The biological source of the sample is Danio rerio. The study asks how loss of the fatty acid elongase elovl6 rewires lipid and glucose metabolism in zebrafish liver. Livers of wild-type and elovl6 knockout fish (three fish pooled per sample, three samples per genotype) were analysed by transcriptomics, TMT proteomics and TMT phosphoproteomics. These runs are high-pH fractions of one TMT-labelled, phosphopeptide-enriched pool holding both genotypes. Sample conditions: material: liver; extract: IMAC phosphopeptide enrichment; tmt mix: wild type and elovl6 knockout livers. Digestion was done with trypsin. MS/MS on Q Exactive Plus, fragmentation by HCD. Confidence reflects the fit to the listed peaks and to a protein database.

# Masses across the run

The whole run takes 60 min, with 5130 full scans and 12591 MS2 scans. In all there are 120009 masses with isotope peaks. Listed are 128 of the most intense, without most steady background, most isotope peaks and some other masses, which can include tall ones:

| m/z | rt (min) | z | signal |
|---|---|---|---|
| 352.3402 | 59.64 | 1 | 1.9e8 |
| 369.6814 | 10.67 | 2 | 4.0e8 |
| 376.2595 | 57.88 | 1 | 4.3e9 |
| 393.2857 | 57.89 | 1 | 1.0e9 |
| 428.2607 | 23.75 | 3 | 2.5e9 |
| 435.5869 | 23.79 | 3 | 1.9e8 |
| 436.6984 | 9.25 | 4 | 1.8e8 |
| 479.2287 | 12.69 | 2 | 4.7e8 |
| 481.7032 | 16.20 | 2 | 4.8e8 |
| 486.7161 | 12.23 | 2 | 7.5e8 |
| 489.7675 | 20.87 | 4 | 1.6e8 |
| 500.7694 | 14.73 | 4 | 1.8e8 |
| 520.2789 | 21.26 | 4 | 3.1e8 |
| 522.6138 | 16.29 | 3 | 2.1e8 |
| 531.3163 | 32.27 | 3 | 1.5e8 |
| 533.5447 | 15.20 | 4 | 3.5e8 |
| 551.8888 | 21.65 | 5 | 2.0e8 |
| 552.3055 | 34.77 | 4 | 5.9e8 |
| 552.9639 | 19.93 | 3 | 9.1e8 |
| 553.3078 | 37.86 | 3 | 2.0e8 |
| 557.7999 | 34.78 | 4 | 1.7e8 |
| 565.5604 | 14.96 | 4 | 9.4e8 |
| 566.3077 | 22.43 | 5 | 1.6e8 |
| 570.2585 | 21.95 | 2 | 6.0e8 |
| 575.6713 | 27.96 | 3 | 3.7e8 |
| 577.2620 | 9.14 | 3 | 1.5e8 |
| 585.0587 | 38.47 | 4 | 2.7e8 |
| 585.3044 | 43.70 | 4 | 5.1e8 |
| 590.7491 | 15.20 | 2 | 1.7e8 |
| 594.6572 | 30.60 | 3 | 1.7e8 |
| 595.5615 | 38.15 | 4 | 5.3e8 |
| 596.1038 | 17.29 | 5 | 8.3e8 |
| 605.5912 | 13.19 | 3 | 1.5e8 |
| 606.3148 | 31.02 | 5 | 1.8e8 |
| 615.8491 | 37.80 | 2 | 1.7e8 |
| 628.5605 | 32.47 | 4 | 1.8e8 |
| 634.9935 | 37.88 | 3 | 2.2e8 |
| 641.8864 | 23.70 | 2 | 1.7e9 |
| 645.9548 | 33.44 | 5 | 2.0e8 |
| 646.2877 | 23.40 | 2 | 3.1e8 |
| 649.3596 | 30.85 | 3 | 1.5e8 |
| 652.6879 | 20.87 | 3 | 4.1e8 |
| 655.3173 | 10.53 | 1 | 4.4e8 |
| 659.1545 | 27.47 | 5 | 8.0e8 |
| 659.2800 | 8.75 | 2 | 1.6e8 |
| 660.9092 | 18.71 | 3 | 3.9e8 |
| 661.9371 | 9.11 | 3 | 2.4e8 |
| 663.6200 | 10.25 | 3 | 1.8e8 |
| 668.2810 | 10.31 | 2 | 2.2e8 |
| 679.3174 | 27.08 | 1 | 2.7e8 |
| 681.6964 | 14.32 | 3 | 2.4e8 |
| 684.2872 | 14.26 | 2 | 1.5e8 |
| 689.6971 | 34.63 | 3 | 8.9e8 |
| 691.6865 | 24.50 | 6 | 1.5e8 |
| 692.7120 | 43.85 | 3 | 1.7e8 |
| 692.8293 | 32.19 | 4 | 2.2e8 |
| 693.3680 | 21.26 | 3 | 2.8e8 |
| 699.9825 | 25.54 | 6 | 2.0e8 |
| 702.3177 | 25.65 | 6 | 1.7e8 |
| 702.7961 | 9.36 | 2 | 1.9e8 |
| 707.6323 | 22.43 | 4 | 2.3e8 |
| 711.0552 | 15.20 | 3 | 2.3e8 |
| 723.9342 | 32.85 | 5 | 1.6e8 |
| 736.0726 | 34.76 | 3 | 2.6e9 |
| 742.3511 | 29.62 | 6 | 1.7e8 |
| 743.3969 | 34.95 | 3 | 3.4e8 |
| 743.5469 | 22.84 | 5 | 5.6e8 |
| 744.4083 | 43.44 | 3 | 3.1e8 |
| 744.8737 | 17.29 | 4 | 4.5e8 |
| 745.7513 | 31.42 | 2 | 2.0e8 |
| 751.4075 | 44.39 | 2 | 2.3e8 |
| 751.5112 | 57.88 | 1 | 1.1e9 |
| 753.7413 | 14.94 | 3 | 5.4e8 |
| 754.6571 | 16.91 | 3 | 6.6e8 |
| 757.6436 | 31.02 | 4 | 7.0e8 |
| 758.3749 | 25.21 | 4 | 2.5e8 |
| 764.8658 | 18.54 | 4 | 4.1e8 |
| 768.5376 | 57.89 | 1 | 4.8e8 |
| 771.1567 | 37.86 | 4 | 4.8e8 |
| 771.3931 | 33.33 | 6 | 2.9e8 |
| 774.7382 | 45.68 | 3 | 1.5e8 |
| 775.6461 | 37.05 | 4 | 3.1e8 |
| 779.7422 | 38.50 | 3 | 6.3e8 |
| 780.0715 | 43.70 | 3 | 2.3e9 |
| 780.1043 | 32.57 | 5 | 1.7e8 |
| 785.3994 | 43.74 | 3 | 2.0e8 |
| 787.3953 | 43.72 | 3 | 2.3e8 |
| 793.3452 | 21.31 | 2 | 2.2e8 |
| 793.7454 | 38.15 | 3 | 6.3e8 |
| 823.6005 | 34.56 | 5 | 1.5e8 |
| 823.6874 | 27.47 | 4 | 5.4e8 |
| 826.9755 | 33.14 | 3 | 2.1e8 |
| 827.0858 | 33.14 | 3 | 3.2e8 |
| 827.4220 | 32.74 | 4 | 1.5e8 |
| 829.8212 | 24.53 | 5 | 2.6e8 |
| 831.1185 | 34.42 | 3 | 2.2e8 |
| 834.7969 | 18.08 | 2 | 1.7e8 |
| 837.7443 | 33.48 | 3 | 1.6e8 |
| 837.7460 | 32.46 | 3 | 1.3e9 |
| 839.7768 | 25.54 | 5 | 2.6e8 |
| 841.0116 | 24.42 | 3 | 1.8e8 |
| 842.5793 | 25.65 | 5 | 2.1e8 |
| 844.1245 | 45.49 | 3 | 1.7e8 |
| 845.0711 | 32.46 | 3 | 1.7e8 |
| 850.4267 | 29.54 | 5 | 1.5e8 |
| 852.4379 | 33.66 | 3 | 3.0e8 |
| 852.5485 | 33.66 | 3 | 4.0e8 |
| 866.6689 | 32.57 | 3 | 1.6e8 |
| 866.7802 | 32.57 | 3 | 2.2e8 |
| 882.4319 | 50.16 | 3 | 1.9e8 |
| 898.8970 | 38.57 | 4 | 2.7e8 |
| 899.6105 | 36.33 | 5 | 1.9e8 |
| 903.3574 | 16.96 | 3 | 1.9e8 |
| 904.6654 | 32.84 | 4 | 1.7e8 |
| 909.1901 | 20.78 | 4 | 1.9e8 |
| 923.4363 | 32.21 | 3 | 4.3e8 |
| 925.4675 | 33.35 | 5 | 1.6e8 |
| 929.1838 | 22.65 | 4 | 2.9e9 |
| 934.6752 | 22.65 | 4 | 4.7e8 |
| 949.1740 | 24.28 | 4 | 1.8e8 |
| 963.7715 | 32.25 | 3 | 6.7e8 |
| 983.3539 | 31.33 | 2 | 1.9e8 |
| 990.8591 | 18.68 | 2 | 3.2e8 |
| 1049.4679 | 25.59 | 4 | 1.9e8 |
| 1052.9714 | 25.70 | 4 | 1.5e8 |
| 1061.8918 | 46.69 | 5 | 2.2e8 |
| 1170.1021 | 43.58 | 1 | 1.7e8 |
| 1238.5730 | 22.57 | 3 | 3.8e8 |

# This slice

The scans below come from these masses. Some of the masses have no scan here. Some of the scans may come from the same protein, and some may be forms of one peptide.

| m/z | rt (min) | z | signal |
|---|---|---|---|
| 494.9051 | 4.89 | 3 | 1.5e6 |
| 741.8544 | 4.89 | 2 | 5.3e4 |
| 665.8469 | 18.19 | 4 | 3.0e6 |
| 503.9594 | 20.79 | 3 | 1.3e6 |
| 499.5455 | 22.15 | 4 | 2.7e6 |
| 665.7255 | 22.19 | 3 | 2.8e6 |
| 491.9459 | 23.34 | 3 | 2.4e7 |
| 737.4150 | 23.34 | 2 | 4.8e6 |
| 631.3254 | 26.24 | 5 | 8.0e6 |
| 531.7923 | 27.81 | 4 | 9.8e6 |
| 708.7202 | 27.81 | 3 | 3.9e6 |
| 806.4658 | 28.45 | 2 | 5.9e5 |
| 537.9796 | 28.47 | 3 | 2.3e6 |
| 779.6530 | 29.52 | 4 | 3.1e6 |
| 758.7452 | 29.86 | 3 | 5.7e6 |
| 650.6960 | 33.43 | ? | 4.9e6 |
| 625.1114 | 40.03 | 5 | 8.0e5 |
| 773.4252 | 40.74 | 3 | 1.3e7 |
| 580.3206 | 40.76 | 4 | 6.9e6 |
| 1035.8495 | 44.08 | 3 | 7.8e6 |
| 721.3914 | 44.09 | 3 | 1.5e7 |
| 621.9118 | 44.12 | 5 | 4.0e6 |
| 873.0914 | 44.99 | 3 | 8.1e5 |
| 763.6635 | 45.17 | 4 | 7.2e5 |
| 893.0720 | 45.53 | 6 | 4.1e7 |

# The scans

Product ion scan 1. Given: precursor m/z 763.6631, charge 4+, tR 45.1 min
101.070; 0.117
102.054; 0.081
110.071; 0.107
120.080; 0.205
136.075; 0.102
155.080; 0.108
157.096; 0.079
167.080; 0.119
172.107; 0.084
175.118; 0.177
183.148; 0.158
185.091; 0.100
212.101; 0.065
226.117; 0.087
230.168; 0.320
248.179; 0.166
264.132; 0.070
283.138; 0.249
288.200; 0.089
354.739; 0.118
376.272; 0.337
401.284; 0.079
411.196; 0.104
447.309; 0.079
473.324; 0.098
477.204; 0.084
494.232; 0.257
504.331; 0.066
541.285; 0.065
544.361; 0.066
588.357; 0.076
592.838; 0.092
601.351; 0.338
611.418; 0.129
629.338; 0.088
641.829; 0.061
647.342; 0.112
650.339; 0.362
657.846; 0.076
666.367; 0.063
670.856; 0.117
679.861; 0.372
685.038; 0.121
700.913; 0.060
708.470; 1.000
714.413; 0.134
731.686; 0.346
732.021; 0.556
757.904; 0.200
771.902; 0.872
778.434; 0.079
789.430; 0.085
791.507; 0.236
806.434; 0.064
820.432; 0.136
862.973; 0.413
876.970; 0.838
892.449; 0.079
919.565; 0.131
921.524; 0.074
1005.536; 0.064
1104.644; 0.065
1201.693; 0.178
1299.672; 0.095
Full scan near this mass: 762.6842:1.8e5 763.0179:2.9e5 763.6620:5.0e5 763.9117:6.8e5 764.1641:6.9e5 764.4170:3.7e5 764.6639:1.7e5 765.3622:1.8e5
Annotated peaks: 708.470 y6+ | 771.902 b13++ | 876.970 b15++ | 679.861 b11++ | 650.339 y11++ | 601.351 y11-H3PO4++ | 230.168 intact tag | 283.138 int. PGQ | 791.507 y7-H3PO4+ | 120.080 F immonium | 1201.693 y11-H3PO4+ | 175.118 y1+ | 820.432 b14++ | 919.565 y8-H3PO4+ | 611.418 y5+ | 167.080 int. PS-H2O | 354.739 y6++ | 670.856 b11-H2O++ | 101.070 Q immonium | 155.080 int. PG | 411.196 int. PGQQ | 185.091 int. PS | 1299.672 y11+ | 288.200 y2+ | 629.338 b10++ | 778.434 b5+ | 157.096 int. PS-CO | 401.284 y3+ | 1104.644 y10-H3PO4+ | 641.829 y11-NH3++
Likeliest peptide: (tmt)-STFGRPPPSTTPSPLPGQQT(ph)PPLLLR 0.99

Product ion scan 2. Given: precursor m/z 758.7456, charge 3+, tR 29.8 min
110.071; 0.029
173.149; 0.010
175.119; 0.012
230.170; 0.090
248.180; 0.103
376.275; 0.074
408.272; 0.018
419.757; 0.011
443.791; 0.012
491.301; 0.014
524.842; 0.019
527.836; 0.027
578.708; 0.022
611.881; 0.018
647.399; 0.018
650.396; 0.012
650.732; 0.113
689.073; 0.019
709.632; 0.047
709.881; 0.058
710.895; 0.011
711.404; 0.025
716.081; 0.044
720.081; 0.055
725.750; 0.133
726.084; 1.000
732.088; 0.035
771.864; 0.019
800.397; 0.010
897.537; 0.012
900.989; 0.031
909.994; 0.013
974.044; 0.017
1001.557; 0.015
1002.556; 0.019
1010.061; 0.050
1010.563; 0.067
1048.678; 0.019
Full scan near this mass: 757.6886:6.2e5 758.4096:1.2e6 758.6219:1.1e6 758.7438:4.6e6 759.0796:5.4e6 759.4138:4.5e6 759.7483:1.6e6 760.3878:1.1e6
Annotated peaks: 726.084 prec-H3PO4+++ | 650.732 y11+++ | 230.170 intact tag | 376.275 y1+ | 900.989 b12-H3PO4++ | 689.073 y12+++ | 524.842 y5++ | 1048.678 y5+ | 491.301 y2+ | 800.397 b5-H3PO4+
Likeliest peptide: (ac)-S(ph)DSEK(tmt)QTVSLK(tmt)DK(tmt) 0.45; (ac)-SDS(ph)EK(tmt)QTVSLK(tmt)DK(tmt) 0.40; (ac)-SDSEK(tmt)QT(ph)VSLK(tmt)DK(tmt) 0.05
Localization is not certain.

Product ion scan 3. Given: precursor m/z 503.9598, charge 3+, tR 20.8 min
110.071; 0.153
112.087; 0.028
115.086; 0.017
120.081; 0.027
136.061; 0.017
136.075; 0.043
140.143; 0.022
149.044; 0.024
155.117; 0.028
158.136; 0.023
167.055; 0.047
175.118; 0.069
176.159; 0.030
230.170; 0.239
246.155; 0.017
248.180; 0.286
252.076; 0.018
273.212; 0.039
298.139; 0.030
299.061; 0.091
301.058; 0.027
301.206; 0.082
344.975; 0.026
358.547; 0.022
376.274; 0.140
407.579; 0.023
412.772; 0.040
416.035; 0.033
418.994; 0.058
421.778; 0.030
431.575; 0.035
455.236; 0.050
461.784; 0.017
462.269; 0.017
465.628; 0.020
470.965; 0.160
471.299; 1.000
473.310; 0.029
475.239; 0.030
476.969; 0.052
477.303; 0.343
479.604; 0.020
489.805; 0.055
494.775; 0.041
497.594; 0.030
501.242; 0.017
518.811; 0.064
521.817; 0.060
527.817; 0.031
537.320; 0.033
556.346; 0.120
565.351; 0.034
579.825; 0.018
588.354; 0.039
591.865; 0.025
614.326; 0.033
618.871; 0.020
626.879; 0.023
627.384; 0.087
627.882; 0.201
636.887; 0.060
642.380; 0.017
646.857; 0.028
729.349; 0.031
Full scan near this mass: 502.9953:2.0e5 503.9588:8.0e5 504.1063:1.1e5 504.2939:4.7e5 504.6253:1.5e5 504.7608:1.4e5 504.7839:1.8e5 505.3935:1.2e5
Annotated peaks: 471.299 prec-H3PO4+++ | 230.170 intact tag | 376.274 y1+ | 556.346 y6-H3PO4++ | 301.206 b1+ | 518.811 b6-H3PO4++ | 412.772 b4-H3PO4++ | 588.354 y3+ | 273.212 a1+ | 473.310 y4++ | 246.155 y2++
Likeliest peptide: (tmt)-APS(ph)K(tmt)PDK(tmt) 0.80; other 0.20

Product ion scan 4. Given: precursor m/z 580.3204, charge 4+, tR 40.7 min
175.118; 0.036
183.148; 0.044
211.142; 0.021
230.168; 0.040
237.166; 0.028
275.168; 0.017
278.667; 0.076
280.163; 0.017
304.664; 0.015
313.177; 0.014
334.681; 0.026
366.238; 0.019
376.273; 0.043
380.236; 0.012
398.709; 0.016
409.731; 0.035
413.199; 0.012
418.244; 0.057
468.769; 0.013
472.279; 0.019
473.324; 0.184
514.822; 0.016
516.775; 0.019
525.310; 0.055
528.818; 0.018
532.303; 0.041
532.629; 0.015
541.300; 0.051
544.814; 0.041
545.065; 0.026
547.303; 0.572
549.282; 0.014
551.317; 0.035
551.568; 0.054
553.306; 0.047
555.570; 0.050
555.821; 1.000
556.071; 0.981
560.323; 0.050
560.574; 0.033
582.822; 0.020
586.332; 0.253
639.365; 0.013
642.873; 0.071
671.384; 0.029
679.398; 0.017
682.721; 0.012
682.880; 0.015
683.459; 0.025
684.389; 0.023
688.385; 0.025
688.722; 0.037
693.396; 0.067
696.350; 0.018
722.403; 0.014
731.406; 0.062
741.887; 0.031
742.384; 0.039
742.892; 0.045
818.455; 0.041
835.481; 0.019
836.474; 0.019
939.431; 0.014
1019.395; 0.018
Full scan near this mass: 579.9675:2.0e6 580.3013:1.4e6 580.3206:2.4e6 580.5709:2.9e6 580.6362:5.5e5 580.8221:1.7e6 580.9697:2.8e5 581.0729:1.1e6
Annotated peaks: 555.821 prec-H3PO4++++ | 556.071 prec-H3PO4++++ M+1 | 586.332 b8++ | 278.667 y4++ | 642.873 b9++ | 693.396 b10++ | 731.406 y13-H3PO4++ | 418.244 y7-H3PO4++ | 525.310 y9-H3PO4++ | 183.148 int. PL-CO | 532.303 b2-NH3+ | 230.168 intact tag | 175.118 y1+ | 684.389 b10-H2O++ | 211.142 int. PL | 582.822 y10-H3PO4++ | 472.279 b6++ | 836.474 y15-H3PO4++ | 835.481 y7-H3PO4+ | 528.818 b7++ | 275.168 b2++ | 682.880 y12-H3PO4++ | 313.177 y5-H3PO4++ | 639.365 y11-H3PO4++ | 468.769 y8-H3PO4++ | 380.236 b4++ | 413.199 int. PSID
Likeliest peptide: (tmt)-YRPLPSIDLTPLS(ph)PQRR 0.99

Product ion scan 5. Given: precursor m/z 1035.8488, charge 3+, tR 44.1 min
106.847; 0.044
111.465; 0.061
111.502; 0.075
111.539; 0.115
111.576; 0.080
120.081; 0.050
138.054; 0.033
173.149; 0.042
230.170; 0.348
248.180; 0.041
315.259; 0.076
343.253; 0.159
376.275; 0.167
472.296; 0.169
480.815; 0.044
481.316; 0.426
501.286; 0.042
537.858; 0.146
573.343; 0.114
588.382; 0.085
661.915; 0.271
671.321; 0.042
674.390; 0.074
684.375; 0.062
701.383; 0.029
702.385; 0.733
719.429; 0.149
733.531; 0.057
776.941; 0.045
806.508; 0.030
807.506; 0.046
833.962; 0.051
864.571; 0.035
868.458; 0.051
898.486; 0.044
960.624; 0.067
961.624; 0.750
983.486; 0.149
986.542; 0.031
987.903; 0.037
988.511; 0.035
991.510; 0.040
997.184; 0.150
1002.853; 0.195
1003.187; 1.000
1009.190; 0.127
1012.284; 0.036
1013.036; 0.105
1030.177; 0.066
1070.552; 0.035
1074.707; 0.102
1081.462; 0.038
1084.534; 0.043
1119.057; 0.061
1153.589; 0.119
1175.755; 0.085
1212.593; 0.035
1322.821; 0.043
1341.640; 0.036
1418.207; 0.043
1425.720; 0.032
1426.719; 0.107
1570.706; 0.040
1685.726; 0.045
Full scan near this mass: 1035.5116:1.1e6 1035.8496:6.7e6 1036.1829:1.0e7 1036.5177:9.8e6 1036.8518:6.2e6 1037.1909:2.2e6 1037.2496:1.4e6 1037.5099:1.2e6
Annotated peaks: 1003.187 prec-H3PO4+++ | 961.624 y4+ | 702.385 b4+ | 481.316 y4++ | 230.170 intact tag | 661.915 y7++ | 472.296 b2+ | 376.275 y1+ | 343.253 b1+ | 983.486 b7-H3PO4+ | 719.429 y8++ | 537.858 y5++ | 1153.589 y16-H3PO4++ | 573.343 b3+ | 1013.036 y13++ | 1074.707 y5+ | 1175.755 y6+ | 588.382 y6++ | 315.259 a1+ | 674.390 a4+ | 1030.177 prec-NH3+++ | 684.375 b4-H2O+ | 733.531 y2+ | 868.458 b6-H3PO4+ | 833.962 y10++ | 120.081 F immonium | 776.941 y9++ | 1685.726 b13-H3PO4+ | 898.486 y11++ | 1322.821 y7+ | 1084.534 b8-H3PO4+ | 1570.706 b12-H3PO4+ | 1081.462 b7+ | 1341.640 b10-H3PO4+ | 1212.593 b9-H3PO4+ | 1070.552 y14++ | 864.571 y3+
Likeliest peptide: (tmt)-IETEPS(ph)DTQENDDFTLPMK(tmt)K(tmt) 0.99

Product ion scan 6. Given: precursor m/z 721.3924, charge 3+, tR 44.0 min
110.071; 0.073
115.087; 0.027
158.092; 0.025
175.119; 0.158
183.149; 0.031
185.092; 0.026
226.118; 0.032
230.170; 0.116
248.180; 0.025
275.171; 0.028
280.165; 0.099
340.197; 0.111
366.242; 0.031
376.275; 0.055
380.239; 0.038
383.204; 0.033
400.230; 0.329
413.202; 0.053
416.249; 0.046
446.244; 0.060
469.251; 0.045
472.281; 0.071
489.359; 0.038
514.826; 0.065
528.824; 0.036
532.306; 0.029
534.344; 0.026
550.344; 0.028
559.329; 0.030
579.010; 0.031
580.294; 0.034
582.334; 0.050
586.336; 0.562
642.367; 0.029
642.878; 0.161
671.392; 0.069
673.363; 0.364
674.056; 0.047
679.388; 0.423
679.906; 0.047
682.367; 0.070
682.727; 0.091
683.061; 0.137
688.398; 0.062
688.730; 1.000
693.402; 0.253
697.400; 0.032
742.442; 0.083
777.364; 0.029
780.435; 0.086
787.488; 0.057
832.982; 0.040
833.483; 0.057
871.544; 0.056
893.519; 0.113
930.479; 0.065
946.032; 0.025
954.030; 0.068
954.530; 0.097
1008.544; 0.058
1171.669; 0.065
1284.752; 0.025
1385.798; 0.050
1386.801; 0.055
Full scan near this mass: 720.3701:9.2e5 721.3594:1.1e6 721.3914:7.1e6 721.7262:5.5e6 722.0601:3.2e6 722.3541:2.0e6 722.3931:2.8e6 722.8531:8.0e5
Against scan 4, this peptide measures about 156.10 Da lighter. Shared peaks include scan 4's b2++, b4++, b6++, b7++, b8++, b9++, b10++ and y1+.
Annotated peaks: 688.730 prec-H3PO4+++ | 586.336 b8++ | 679.388 y6-H3PO4+ | 400.230 y3+ | 693.402 b10++ | 642.878 b9++ | 175.119 y1+ | 230.170 intact tag | 893.519 y8-H3PO4+ | 340.197 y6-H3PO4++ | 780.435 y7-H3PO4+ | 742.442 b4-NH3+ | 472.281 b6++ | 1171.669 b8+ | 1008.544 y9-H3PO4+ | 833.483 b13-H3PO4++ M+1 | 1386.801 b10+ M+1 | 413.202 int. PSID | 1385.798 b10+ | 582.334 y5-H3PO4+ | 469.251 y4-H3PO4+ | 832.982 b13-H3PO4++ | 380.239 b4++ | 528.824 b7++ | 383.204 y3-NH3+ | 226.118 int. PQ | 777.364 y6+ | 532.306 b2-NH3+ | 275.171 b2++ | 185.092 int. PS | 158.092 y1-NH3+ | 1284.752 b9+
Likeliest peptide: (tmt)-YRPLPSIDLTPLS(ph)PQR 0.99

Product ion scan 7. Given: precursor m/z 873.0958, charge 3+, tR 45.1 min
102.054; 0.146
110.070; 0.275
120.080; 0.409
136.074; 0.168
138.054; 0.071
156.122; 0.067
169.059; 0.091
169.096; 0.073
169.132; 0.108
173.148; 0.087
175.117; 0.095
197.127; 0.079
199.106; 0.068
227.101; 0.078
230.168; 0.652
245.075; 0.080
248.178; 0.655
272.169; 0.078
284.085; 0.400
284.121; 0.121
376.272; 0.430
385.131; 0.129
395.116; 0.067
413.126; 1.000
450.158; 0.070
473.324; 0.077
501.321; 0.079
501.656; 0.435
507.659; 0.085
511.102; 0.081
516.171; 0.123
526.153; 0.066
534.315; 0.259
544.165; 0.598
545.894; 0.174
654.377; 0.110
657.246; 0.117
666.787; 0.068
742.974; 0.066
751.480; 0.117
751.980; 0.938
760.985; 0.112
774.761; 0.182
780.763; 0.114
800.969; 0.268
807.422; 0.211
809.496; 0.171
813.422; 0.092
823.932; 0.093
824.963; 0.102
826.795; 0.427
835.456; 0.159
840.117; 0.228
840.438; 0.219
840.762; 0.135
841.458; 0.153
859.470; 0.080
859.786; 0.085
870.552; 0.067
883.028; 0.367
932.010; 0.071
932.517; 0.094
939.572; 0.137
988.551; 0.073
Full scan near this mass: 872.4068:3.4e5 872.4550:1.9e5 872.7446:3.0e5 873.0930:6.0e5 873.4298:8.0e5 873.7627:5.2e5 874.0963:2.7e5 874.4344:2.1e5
Annotated peaks: 413.126 b4-H3PO4+ | 751.980 y7-H3PO4++ | 230.168 intact tag | 544.165 b5-H3PO4+ | 376.272 y1+ | 120.080 F immonium | 284.085 b3-H3PO4+ | 883.028 y9-H3PO4++ | 800.969 y7++ | 545.894 y3++ | 809.496 y8-H3PO4++ | 102.054 E immonium | 939.572 y10-H3PO4++ | 657.246 b6-H3PO4+ | 932.517 y9++ M+1 | 169.059 b2-H3PO4+ | 511.102 b4+ | 245.075 int. DE | 988.551 y10++ | 932.010 y9++
Likeliest peptide: (ac)-S(ph)GDEMIFDPT(ph)MTK(tmt)K(tmt)K(tmt) 0.75; (ac)-S(ph)GDEMIFDPTMT(ph)K(tmt)K(tmt)K(tmt) 0.25
Localization is not certain.

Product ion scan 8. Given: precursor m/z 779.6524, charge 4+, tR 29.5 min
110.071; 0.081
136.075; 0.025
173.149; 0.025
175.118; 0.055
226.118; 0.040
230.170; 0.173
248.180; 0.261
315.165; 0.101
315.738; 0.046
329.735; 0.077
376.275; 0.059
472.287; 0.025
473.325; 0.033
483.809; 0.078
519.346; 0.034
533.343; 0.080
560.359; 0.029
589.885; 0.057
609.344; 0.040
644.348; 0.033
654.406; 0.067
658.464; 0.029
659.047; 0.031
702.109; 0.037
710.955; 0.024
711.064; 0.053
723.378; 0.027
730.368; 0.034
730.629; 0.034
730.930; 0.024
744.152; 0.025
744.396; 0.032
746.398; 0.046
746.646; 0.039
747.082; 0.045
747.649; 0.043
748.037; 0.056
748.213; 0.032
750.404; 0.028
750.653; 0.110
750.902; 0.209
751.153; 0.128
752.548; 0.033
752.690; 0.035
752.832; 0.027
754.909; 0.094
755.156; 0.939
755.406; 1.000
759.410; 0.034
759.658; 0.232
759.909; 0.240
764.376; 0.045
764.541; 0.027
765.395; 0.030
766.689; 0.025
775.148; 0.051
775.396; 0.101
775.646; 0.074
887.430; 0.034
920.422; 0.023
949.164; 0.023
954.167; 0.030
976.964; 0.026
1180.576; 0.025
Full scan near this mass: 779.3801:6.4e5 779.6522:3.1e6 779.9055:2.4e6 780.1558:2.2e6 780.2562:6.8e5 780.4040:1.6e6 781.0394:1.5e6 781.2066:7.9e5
Annotated peaks: 755.406 prec-H3PO4++++ M+1 | 755.156 prec-H3PO4++++ | 230.170 intact tag | 775.396 prec-NH3++++ | 110.071 H immonium | 533.343 b6++ | 483.809 b5++ | 329.735 b2++ | 775.646 prec-NH3++++ M+1 | 654.406 b8++ | 589.885 b7++ | 175.118 y1+ | 775.148 prec-H2O++++ | 887.430 y7+ | 644.348 y5+ | 659.047 b13+++ | 658.464 b2+ | 976.964 y16-H3PO4++ | 1180.576 y20-H3PO4++ | 710.955 b9++ | 920.422 y15-H3PO4++
Likeliest peptide: (tmt)-AK(tmt)PPNVLEITHC(cam)RSS(ph)NENLNQR 0.40; (tmt)-AK(tmt)PPNVLEITHC(cam)RS(ph)SNENLNQR 0.40; (tmt)-AK(tmt)PPNVLEIT(ph)HC(cam)RSSNENLNQR 0.10
Localization is not certain.

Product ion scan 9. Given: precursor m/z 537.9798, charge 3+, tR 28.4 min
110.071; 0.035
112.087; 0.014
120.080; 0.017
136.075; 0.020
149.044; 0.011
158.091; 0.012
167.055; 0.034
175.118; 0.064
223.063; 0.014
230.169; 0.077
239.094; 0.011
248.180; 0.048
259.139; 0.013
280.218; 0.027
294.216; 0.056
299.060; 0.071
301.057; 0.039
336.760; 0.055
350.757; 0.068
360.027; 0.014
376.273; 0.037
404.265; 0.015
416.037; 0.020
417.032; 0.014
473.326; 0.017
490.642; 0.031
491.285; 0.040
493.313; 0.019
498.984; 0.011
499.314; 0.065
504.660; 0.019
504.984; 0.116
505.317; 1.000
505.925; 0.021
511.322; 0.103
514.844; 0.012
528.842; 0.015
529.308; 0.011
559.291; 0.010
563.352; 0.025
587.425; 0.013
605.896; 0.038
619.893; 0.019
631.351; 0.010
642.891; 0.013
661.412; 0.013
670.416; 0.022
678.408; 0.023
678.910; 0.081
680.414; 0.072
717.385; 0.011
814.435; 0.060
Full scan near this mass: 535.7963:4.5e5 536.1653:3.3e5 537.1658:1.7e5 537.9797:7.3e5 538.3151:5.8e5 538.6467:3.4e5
Annotated peaks: 505.317 prec-H3PO4+++ | 230.169 intact tag | 350.757 b2++ | 175.118 y1+ | 814.435 y8-H3PO4+ | 294.216 b1++ | 563.352 b7-H3PO4++ | 670.416 b9-H3PO4++ | 619.893 b8-H3PO4++ | 528.842 b6++ | 112.087 R-NH3 immonium | 259.139 y2-NH3+ | 587.425 b1+ | 158.091 y1-NH3+ | 717.385 y7-H3PO4+ | 529.308 y5-H3PO4+
Likeliest peptide: (tmt)-K(tmt)LPSTAS(ph)ITR 0.95

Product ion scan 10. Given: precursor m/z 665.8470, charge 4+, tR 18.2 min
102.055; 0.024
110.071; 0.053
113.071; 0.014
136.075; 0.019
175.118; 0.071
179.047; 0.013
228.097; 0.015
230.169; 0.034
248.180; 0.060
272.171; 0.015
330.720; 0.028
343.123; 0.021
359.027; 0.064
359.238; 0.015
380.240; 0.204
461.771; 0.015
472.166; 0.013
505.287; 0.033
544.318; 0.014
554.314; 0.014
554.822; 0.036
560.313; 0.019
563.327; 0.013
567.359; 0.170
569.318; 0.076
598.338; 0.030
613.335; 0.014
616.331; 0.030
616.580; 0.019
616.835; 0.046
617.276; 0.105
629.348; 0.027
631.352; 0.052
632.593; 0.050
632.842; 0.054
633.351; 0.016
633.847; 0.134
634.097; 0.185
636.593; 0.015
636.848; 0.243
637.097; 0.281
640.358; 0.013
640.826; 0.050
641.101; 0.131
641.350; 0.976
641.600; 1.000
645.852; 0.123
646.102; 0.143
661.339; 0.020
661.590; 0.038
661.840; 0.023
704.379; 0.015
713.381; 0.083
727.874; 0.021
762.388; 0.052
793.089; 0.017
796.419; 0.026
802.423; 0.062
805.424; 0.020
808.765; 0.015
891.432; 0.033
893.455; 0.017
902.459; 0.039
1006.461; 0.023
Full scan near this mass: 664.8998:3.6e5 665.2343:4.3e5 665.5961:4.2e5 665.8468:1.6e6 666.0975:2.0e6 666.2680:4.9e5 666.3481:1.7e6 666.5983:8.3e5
Annotated peaks: 641.600 prec-H3PO4++++ M+1 | 641.350 prec-H3PO4++++ | 380.240 b3++ | 713.381 b9++ | 569.318 y8-H3PO4++ | 175.118 y1+ | 110.071 H immonium | 902.459 y14-H3PO4++ | 661.590 prec-NH3++++ | 554.822 b6++ | 230.169 intact tag | 505.287 b5++ | 598.338 b7++ | 330.720 y3++ | 796.419 b11-H2O++ | 102.055 E immonium | 661.840 prec-NH3++++ M+1 | 727.874 y11-H3PO4++ | 661.339 prec-H2O++++ | 805.424 b11++ | 136.075 Y immonium | 461.771 b4++ | 704.379 b9-H2O++
Likeliest peptide: (tmt)-K(tmt)GDYSVSTEPSHSS(ph)QK(tmt)R 0.40; (tmt)-K(tmt)GDYSVSTEPSHS(ph)SQK(tmt)R 0.35; (tmt)-K(tmt)GDYSVSTEPS(ph)HSSQK(tmt)R 0.25
Localization is not certain.

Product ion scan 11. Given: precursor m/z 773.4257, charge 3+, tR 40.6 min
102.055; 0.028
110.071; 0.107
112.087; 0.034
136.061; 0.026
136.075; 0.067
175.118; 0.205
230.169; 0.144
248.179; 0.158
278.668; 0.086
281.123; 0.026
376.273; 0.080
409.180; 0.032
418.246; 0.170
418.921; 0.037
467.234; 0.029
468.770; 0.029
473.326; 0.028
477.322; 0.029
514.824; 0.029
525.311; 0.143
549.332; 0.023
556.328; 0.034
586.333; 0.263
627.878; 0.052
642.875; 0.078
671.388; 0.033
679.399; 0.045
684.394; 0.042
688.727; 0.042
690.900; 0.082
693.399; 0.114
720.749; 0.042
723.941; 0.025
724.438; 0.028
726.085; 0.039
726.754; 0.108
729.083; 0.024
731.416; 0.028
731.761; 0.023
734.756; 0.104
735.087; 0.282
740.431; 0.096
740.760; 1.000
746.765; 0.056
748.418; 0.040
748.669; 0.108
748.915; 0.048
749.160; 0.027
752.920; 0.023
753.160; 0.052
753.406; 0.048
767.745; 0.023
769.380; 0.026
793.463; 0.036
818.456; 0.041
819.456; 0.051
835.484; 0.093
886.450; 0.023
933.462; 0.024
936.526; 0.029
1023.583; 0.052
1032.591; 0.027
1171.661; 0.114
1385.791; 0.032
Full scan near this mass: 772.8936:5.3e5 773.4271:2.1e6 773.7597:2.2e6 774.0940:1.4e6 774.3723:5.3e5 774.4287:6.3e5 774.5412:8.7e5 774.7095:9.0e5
Same neutral mass as scan 4, in a different charge state and at about the same time. Shared peaks include that scan's b8++, b9++, b10++, y1+ and y4++.
Annotated peaks: 740.760 prec-H3PO4+++ | 586.333 b8++ | 175.118 y1+ | 418.246 y7-H3PO4++ | 230.169 intact tag | 525.311 y9-H3PO4++ | 693.399 b10++ | 1171.661 b8+ | 835.484 y7-H3PO4+ | 278.668 y4++ | 642.875 b9++ | 136.075 Y immonium | 1023.583 b16-H3PO4++ | 684.394 b10-H2O++ | 556.328 y4+ | 112.087 R-NH3 immonium | 1385.791 b10+ | 468.770 y8-H3PO4++ | 936.526 y8-H3PO4+ | 467.234 y7++ | 933.462 y7+ | 549.332 b2+ | 767.745 prec-NH3+++
Likeliest peptide: (tmt)-YRPLPSIDLTPLS(ph)PQRR 0.85; other 0.15

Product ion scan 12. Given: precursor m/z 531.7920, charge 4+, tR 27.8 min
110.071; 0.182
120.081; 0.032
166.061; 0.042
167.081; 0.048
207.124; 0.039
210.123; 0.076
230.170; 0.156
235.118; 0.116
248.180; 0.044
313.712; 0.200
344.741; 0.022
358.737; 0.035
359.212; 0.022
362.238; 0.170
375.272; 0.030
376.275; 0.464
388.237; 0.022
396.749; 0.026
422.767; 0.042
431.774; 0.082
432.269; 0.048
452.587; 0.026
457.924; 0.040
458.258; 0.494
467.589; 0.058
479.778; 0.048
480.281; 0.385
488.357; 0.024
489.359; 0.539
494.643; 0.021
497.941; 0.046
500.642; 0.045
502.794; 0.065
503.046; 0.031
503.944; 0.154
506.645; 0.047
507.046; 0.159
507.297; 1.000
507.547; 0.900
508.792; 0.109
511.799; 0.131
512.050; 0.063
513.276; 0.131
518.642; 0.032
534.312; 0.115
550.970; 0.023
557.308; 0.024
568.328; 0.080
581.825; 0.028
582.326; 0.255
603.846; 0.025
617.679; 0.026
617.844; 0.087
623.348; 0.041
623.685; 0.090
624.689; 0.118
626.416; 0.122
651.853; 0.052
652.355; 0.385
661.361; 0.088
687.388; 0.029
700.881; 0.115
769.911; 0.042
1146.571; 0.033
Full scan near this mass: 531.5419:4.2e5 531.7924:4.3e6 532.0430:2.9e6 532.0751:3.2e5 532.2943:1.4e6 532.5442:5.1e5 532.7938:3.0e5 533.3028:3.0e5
Annotated peaks: 507.297 prec-H3PO4++++ | 507.547 prec-H3PO4++++ M+1 | 489.359 y2+ | 376.275 y1+ | 480.281 b4++ | 652.355 b8-H3PO4++ | 582.326 b6++ | 313.712 y3++ | 110.071 H immonium | 362.238 y4++ | 230.170 intact tag | 626.416 y3+ | 235.118 int. PH | 534.312 y8-H3PO4++ | 700.881 b9-H3PO4++ | 508.792 b5++ | 617.844 b7++ | 432.269 y6-H3PO4++ | 422.767 b3++ | 207.124 int. PH-CO | 358.737 b2++ | 120.081 F immonium | 396.749 y5-H3PO4++ | 359.212 b1+
Likeliest peptide: (tmt)-EK(tmt)QN(deam)GFAS(ph)PHIK(tmt) 0.90

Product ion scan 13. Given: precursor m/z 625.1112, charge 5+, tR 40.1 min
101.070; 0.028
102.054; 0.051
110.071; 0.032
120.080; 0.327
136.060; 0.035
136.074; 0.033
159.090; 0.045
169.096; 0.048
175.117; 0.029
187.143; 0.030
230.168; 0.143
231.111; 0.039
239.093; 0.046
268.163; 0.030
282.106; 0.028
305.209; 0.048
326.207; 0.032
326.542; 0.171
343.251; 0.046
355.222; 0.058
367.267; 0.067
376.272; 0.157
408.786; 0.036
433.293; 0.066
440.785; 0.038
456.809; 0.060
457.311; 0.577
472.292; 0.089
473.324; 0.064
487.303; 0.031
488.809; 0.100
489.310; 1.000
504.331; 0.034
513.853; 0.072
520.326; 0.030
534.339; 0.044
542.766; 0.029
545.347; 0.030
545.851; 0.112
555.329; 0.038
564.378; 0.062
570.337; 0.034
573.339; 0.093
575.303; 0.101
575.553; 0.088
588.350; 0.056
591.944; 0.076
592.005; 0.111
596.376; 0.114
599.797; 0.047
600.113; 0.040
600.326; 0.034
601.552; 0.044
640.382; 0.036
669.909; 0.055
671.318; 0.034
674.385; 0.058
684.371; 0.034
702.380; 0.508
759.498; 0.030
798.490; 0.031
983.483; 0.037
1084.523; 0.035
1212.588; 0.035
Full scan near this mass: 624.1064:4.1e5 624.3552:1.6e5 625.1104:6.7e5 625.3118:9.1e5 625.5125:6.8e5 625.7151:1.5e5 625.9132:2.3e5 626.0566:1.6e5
Relative to scan 5, this peptide measures about 16.00 Da heavier. Shared peaks include scan 5's b1+, b2+, b3+, b4+ and y1+. Moved by the same mass, divided by the ion's charge: that scan's y4++ to 489.310, y5++ to 545.851, y6++ to 596.376, y7++ to 669.909.
Annotated peaks: 489.310 y4++ | 457.311 y4-CH4SO++ | 702.380 b4+ | 120.080 F immonium | 326.542 y4+++ | 376.272 y1+ | 230.168 intact tag | 596.376 y6++ | 545.851 y5++ | 573.339 b3+ | 472.292 b2+ | 513.853 y5-CH4SO++ | 367.267 y2++ | 564.378 y6-CH4SO++ | 674.385 a4+ | 669.909 y7++ | 102.054 E immonium | 343.251 b1+ | 440.785 y3++ | 555.329 b3-H2O+ | 983.483 b7-H3PO4+ | 408.786 y3-CH4SO++ | 1212.588 b9-H3PO4+ | 1084.523 b8-H3PO4+ | 684.371 b4-H2O+ | 545.347 a3+ | 101.070 Q immonium
Likeliest peptide: (tmt)-IETEPS(ph)DTQENDDFTLPM(ox)K(tmt)K(tmt) 0.75; (tmt)-IETEPSDT(ph)QENDDFTLPM(ox)K(tmt)K(tmt) 0.25
Localization is not certain.

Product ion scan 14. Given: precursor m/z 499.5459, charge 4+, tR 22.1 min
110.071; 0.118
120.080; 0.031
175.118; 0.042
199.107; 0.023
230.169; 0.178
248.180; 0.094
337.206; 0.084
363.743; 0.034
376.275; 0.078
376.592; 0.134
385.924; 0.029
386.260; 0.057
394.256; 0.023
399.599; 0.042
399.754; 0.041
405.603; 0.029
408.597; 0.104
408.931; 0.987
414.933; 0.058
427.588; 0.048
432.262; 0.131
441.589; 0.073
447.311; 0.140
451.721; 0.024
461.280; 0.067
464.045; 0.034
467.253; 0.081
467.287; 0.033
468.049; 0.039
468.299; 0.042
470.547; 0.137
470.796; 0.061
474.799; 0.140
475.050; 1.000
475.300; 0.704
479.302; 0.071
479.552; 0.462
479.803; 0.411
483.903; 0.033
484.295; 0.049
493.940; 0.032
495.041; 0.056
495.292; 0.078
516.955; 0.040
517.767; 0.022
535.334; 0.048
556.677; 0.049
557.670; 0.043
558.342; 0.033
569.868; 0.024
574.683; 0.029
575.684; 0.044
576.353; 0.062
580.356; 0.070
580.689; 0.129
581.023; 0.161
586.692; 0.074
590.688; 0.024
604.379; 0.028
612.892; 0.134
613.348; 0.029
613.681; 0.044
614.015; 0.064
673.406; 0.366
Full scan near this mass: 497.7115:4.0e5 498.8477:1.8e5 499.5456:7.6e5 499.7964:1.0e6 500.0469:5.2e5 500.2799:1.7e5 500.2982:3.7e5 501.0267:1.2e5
Annotated peaks: 475.050 prec-H3PO4++++ | 475.300 prec-H3PO4++++ M+1 | 673.406 y4+ | 230.169 intact tag | 447.311 y2+ | 612.892 b7-H3PO4++ | 432.262 b2+ | 337.206 y4++ | 376.275 y1+ | 495.292 prec-NH3++++ | 441.589 b7+++ | 576.353 y3+ | 495.041 prec-H2O++++ | 399.754 b5++ | 516.955 b9+++ | 558.342 y3-H2O+ | 385.924 b6+++ | 569.868 b6-NH3++
Likeliest peptide: (tmt)-TTPLRK(tmt)S(ph)PEAK(tmt) 0.99

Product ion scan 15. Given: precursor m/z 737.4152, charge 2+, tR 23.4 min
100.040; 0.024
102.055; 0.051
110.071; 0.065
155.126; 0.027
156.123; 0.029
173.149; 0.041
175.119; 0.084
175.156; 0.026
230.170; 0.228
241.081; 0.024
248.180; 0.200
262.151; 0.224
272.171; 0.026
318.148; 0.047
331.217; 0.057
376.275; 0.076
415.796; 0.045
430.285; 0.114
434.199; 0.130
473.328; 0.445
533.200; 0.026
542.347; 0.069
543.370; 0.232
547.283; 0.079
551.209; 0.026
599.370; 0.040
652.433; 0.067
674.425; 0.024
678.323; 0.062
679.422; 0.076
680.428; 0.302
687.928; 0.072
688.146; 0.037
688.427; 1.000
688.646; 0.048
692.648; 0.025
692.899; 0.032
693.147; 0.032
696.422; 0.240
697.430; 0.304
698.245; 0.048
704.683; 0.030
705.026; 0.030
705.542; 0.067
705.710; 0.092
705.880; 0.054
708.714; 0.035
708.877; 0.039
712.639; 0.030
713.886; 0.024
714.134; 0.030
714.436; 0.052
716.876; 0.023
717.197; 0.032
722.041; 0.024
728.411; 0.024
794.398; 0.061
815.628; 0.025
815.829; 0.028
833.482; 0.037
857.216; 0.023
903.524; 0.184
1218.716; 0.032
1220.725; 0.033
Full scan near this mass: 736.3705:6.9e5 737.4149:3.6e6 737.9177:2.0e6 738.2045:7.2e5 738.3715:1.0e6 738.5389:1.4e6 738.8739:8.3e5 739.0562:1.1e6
Annotated peaks: 688.427 prec-H3PO4++ | 473.328 y2+ | 680.428 b4+ | 696.422 y5-H3PO4+ | 543.370 b3+ | 230.170 intact tag | 903.524 b7-H3PO4+ | 430.285 b2+ | 376.275 y1+ | 542.347 y3-H3PO4+ | 652.433 a4+ | 110.071 H immonium | 794.398 y5+ | 331.217 b1+ | 599.370 y4-H3PO4+ | 833.482 y6-H3PO4+ | 728.411 prec-H2O++
Likeliest peptide: (tmt)-TVLHPGS(ph)PK(tmt) 0.99

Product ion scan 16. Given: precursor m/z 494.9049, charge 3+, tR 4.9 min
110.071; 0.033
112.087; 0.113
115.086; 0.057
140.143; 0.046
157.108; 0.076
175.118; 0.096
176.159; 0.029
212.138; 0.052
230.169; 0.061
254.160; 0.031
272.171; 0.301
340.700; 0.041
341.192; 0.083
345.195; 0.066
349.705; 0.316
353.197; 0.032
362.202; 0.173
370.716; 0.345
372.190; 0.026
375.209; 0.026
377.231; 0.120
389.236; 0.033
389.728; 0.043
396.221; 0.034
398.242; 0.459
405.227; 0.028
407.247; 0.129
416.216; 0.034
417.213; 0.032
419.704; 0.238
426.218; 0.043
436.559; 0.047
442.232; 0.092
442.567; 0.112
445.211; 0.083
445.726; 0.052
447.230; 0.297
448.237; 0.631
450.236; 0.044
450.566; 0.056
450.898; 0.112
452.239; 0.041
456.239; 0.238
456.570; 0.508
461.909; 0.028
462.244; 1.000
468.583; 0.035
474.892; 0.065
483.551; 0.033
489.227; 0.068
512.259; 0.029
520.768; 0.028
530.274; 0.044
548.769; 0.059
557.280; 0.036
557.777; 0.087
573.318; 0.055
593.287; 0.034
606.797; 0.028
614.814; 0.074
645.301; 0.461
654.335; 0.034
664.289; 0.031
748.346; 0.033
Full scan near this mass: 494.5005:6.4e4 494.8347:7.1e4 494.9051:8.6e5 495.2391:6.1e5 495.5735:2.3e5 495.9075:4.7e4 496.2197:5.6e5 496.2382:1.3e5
Annotated peaks: 462.244 prec-H3PO4+++ | 645.301 b4+ | 370.716 y6-H3PO4++ | 272.171 y2+ | 419.704 y6++ | 112.087 R-NH3 immonium | 175.118 y1+ | 341.192 y3-H3PO4+ | 157.108 y1-H2O+ | 489.227 prec-NH3+++ | 345.195 b1+ | 230.169 intact tag | 530.274 b3+ | 557.280 b8-H3PO4++ | 254.160 y2-H2O+ | 512.259 b3-H2O+ | 520.768 y9-H3PO4++
Likeliest peptide: (tmt)-DGQDSRRS(ph)PR 0.95

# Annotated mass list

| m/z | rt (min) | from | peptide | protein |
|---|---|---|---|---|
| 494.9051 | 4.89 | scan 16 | (tmt)-DGQDSRRS(ph)PR | atrx |
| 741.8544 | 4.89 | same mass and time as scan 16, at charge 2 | (tmt)-DGQDSRRS(ph)PR | atrx |
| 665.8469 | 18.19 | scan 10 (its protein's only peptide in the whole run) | (tmt)-K(tmt)GDYSVSTEPSHSS(ph)QK(tmt)R (site uncertain) | adgre5b.2 (rests on one peptide) |
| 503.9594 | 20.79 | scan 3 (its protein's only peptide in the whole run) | (tmt)-APS(ph)K(tmt)PDK(tmt) (uncertain) | hmgb1a, if the peptide is right (rests on one peptide) |
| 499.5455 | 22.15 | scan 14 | (tmt)-TTPLRK(tmt)S(ph)PEAK(tmt) | atrx |
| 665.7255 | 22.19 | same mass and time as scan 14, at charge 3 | (tmt)-TTPLRK(tmt)S(ph)PEAK(tmt) | atrx |
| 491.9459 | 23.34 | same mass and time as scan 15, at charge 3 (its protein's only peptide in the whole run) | (tmt)-TVLHPGS(ph)PK(tmt) | elf2b (rests on one peptide) |
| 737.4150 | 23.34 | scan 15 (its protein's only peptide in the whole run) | (tmt)-TVLHPGS(ph)PK(tmt) | elf2b (rests on one peptide) |
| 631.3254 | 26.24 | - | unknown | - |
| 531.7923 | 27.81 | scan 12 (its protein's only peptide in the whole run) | (tmt)-EK(tmt)QN(deam)GFAS(ph)PHIK(tmt) | top1a (rests on one peptide) |
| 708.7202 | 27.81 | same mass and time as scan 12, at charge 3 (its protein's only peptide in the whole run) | (tmt)-EK(tmt)QN(deam)GFAS(ph)PHIK(tmt) | top1a (rests on one peptide) |
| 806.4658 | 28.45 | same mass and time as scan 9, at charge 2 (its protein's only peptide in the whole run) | (tmt)-K(tmt)LPSTAS(ph)ITR | pacs1a (rests on one peptide) |
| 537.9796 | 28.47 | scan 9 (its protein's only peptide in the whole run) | (tmt)-K(tmt)LPSTAS(ph)ITR | pacs1a (rests on one peptide) |
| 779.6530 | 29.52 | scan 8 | (tmt)-AK(tmt)PPNVLEITHC(cam)RSS(ph)NENLNQR (site uncertain) | arhgap12b |
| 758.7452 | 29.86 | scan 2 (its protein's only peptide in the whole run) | (ac)-S(ph)DSEK(tmt)QTVSLK(tmt)DK(tmt) (site uncertain) | hmga1b (rests on one peptide) |
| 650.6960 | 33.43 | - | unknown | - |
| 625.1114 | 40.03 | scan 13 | (tmt)-IETEPS(ph)DTQENDDFTLPM(ox)K(tmt)K(tmt) (site uncertain) | eif2s2 |
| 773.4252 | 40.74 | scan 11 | (tmt)-YRPLPSIDLTPLS(ph)PQRR | eloa |
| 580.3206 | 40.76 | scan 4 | (tmt)-YRPLPSIDLTPLS(ph)PQRR | eloa |
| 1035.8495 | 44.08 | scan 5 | (tmt)-IETEPS(ph)DTQENDDFTLPMK(tmt)K(tmt) | eif2s2 |
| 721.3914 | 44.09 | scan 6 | (tmt)-YRPLPSIDLTPLS(ph)PQR | eloa |
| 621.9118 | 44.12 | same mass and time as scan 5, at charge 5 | (tmt)-IETEPS(ph)DTQENDDFTLPMK(tmt)K(tmt) | eif2s2 |
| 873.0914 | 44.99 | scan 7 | (ac)-S(ph)GDEMIFDPT(ph)MTK(tmt)K(tmt)K(tmt) (site uncertain) | eif2s2 |
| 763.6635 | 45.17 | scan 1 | (tmt)-STFGRPPPSTTPSPLPGQQT(ph)PPLLLR | arhgap12b |
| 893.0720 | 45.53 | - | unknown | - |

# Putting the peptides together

- Scans 1 and 8: 2 peptides of Rho GTPase-activating protein 12b isoform X1 (arhgap12b, A0AC58GV37). These scans cover residues 86-107 and 113-138 of its 893 residues.
- Scans 4, 6 and 11: 2 peptides of Elongin-A (eloa, Q803L4). These scans cover residues 348-364 of its 622 residues.
- Scans 5, 7 and 13: 2 peptides of Eukaryotic translation initiation factor 2 subunit 2 (eif2s2, Q6NY78). These scans cover residues 2-16 and 102-121 of its 327 residues.
- Scans 14 and 16: 2 peptides of DNA helicase (atrx, A0A8M9QKH6). These scans cover residues 615-624 and 627-637 of its 2053 residues.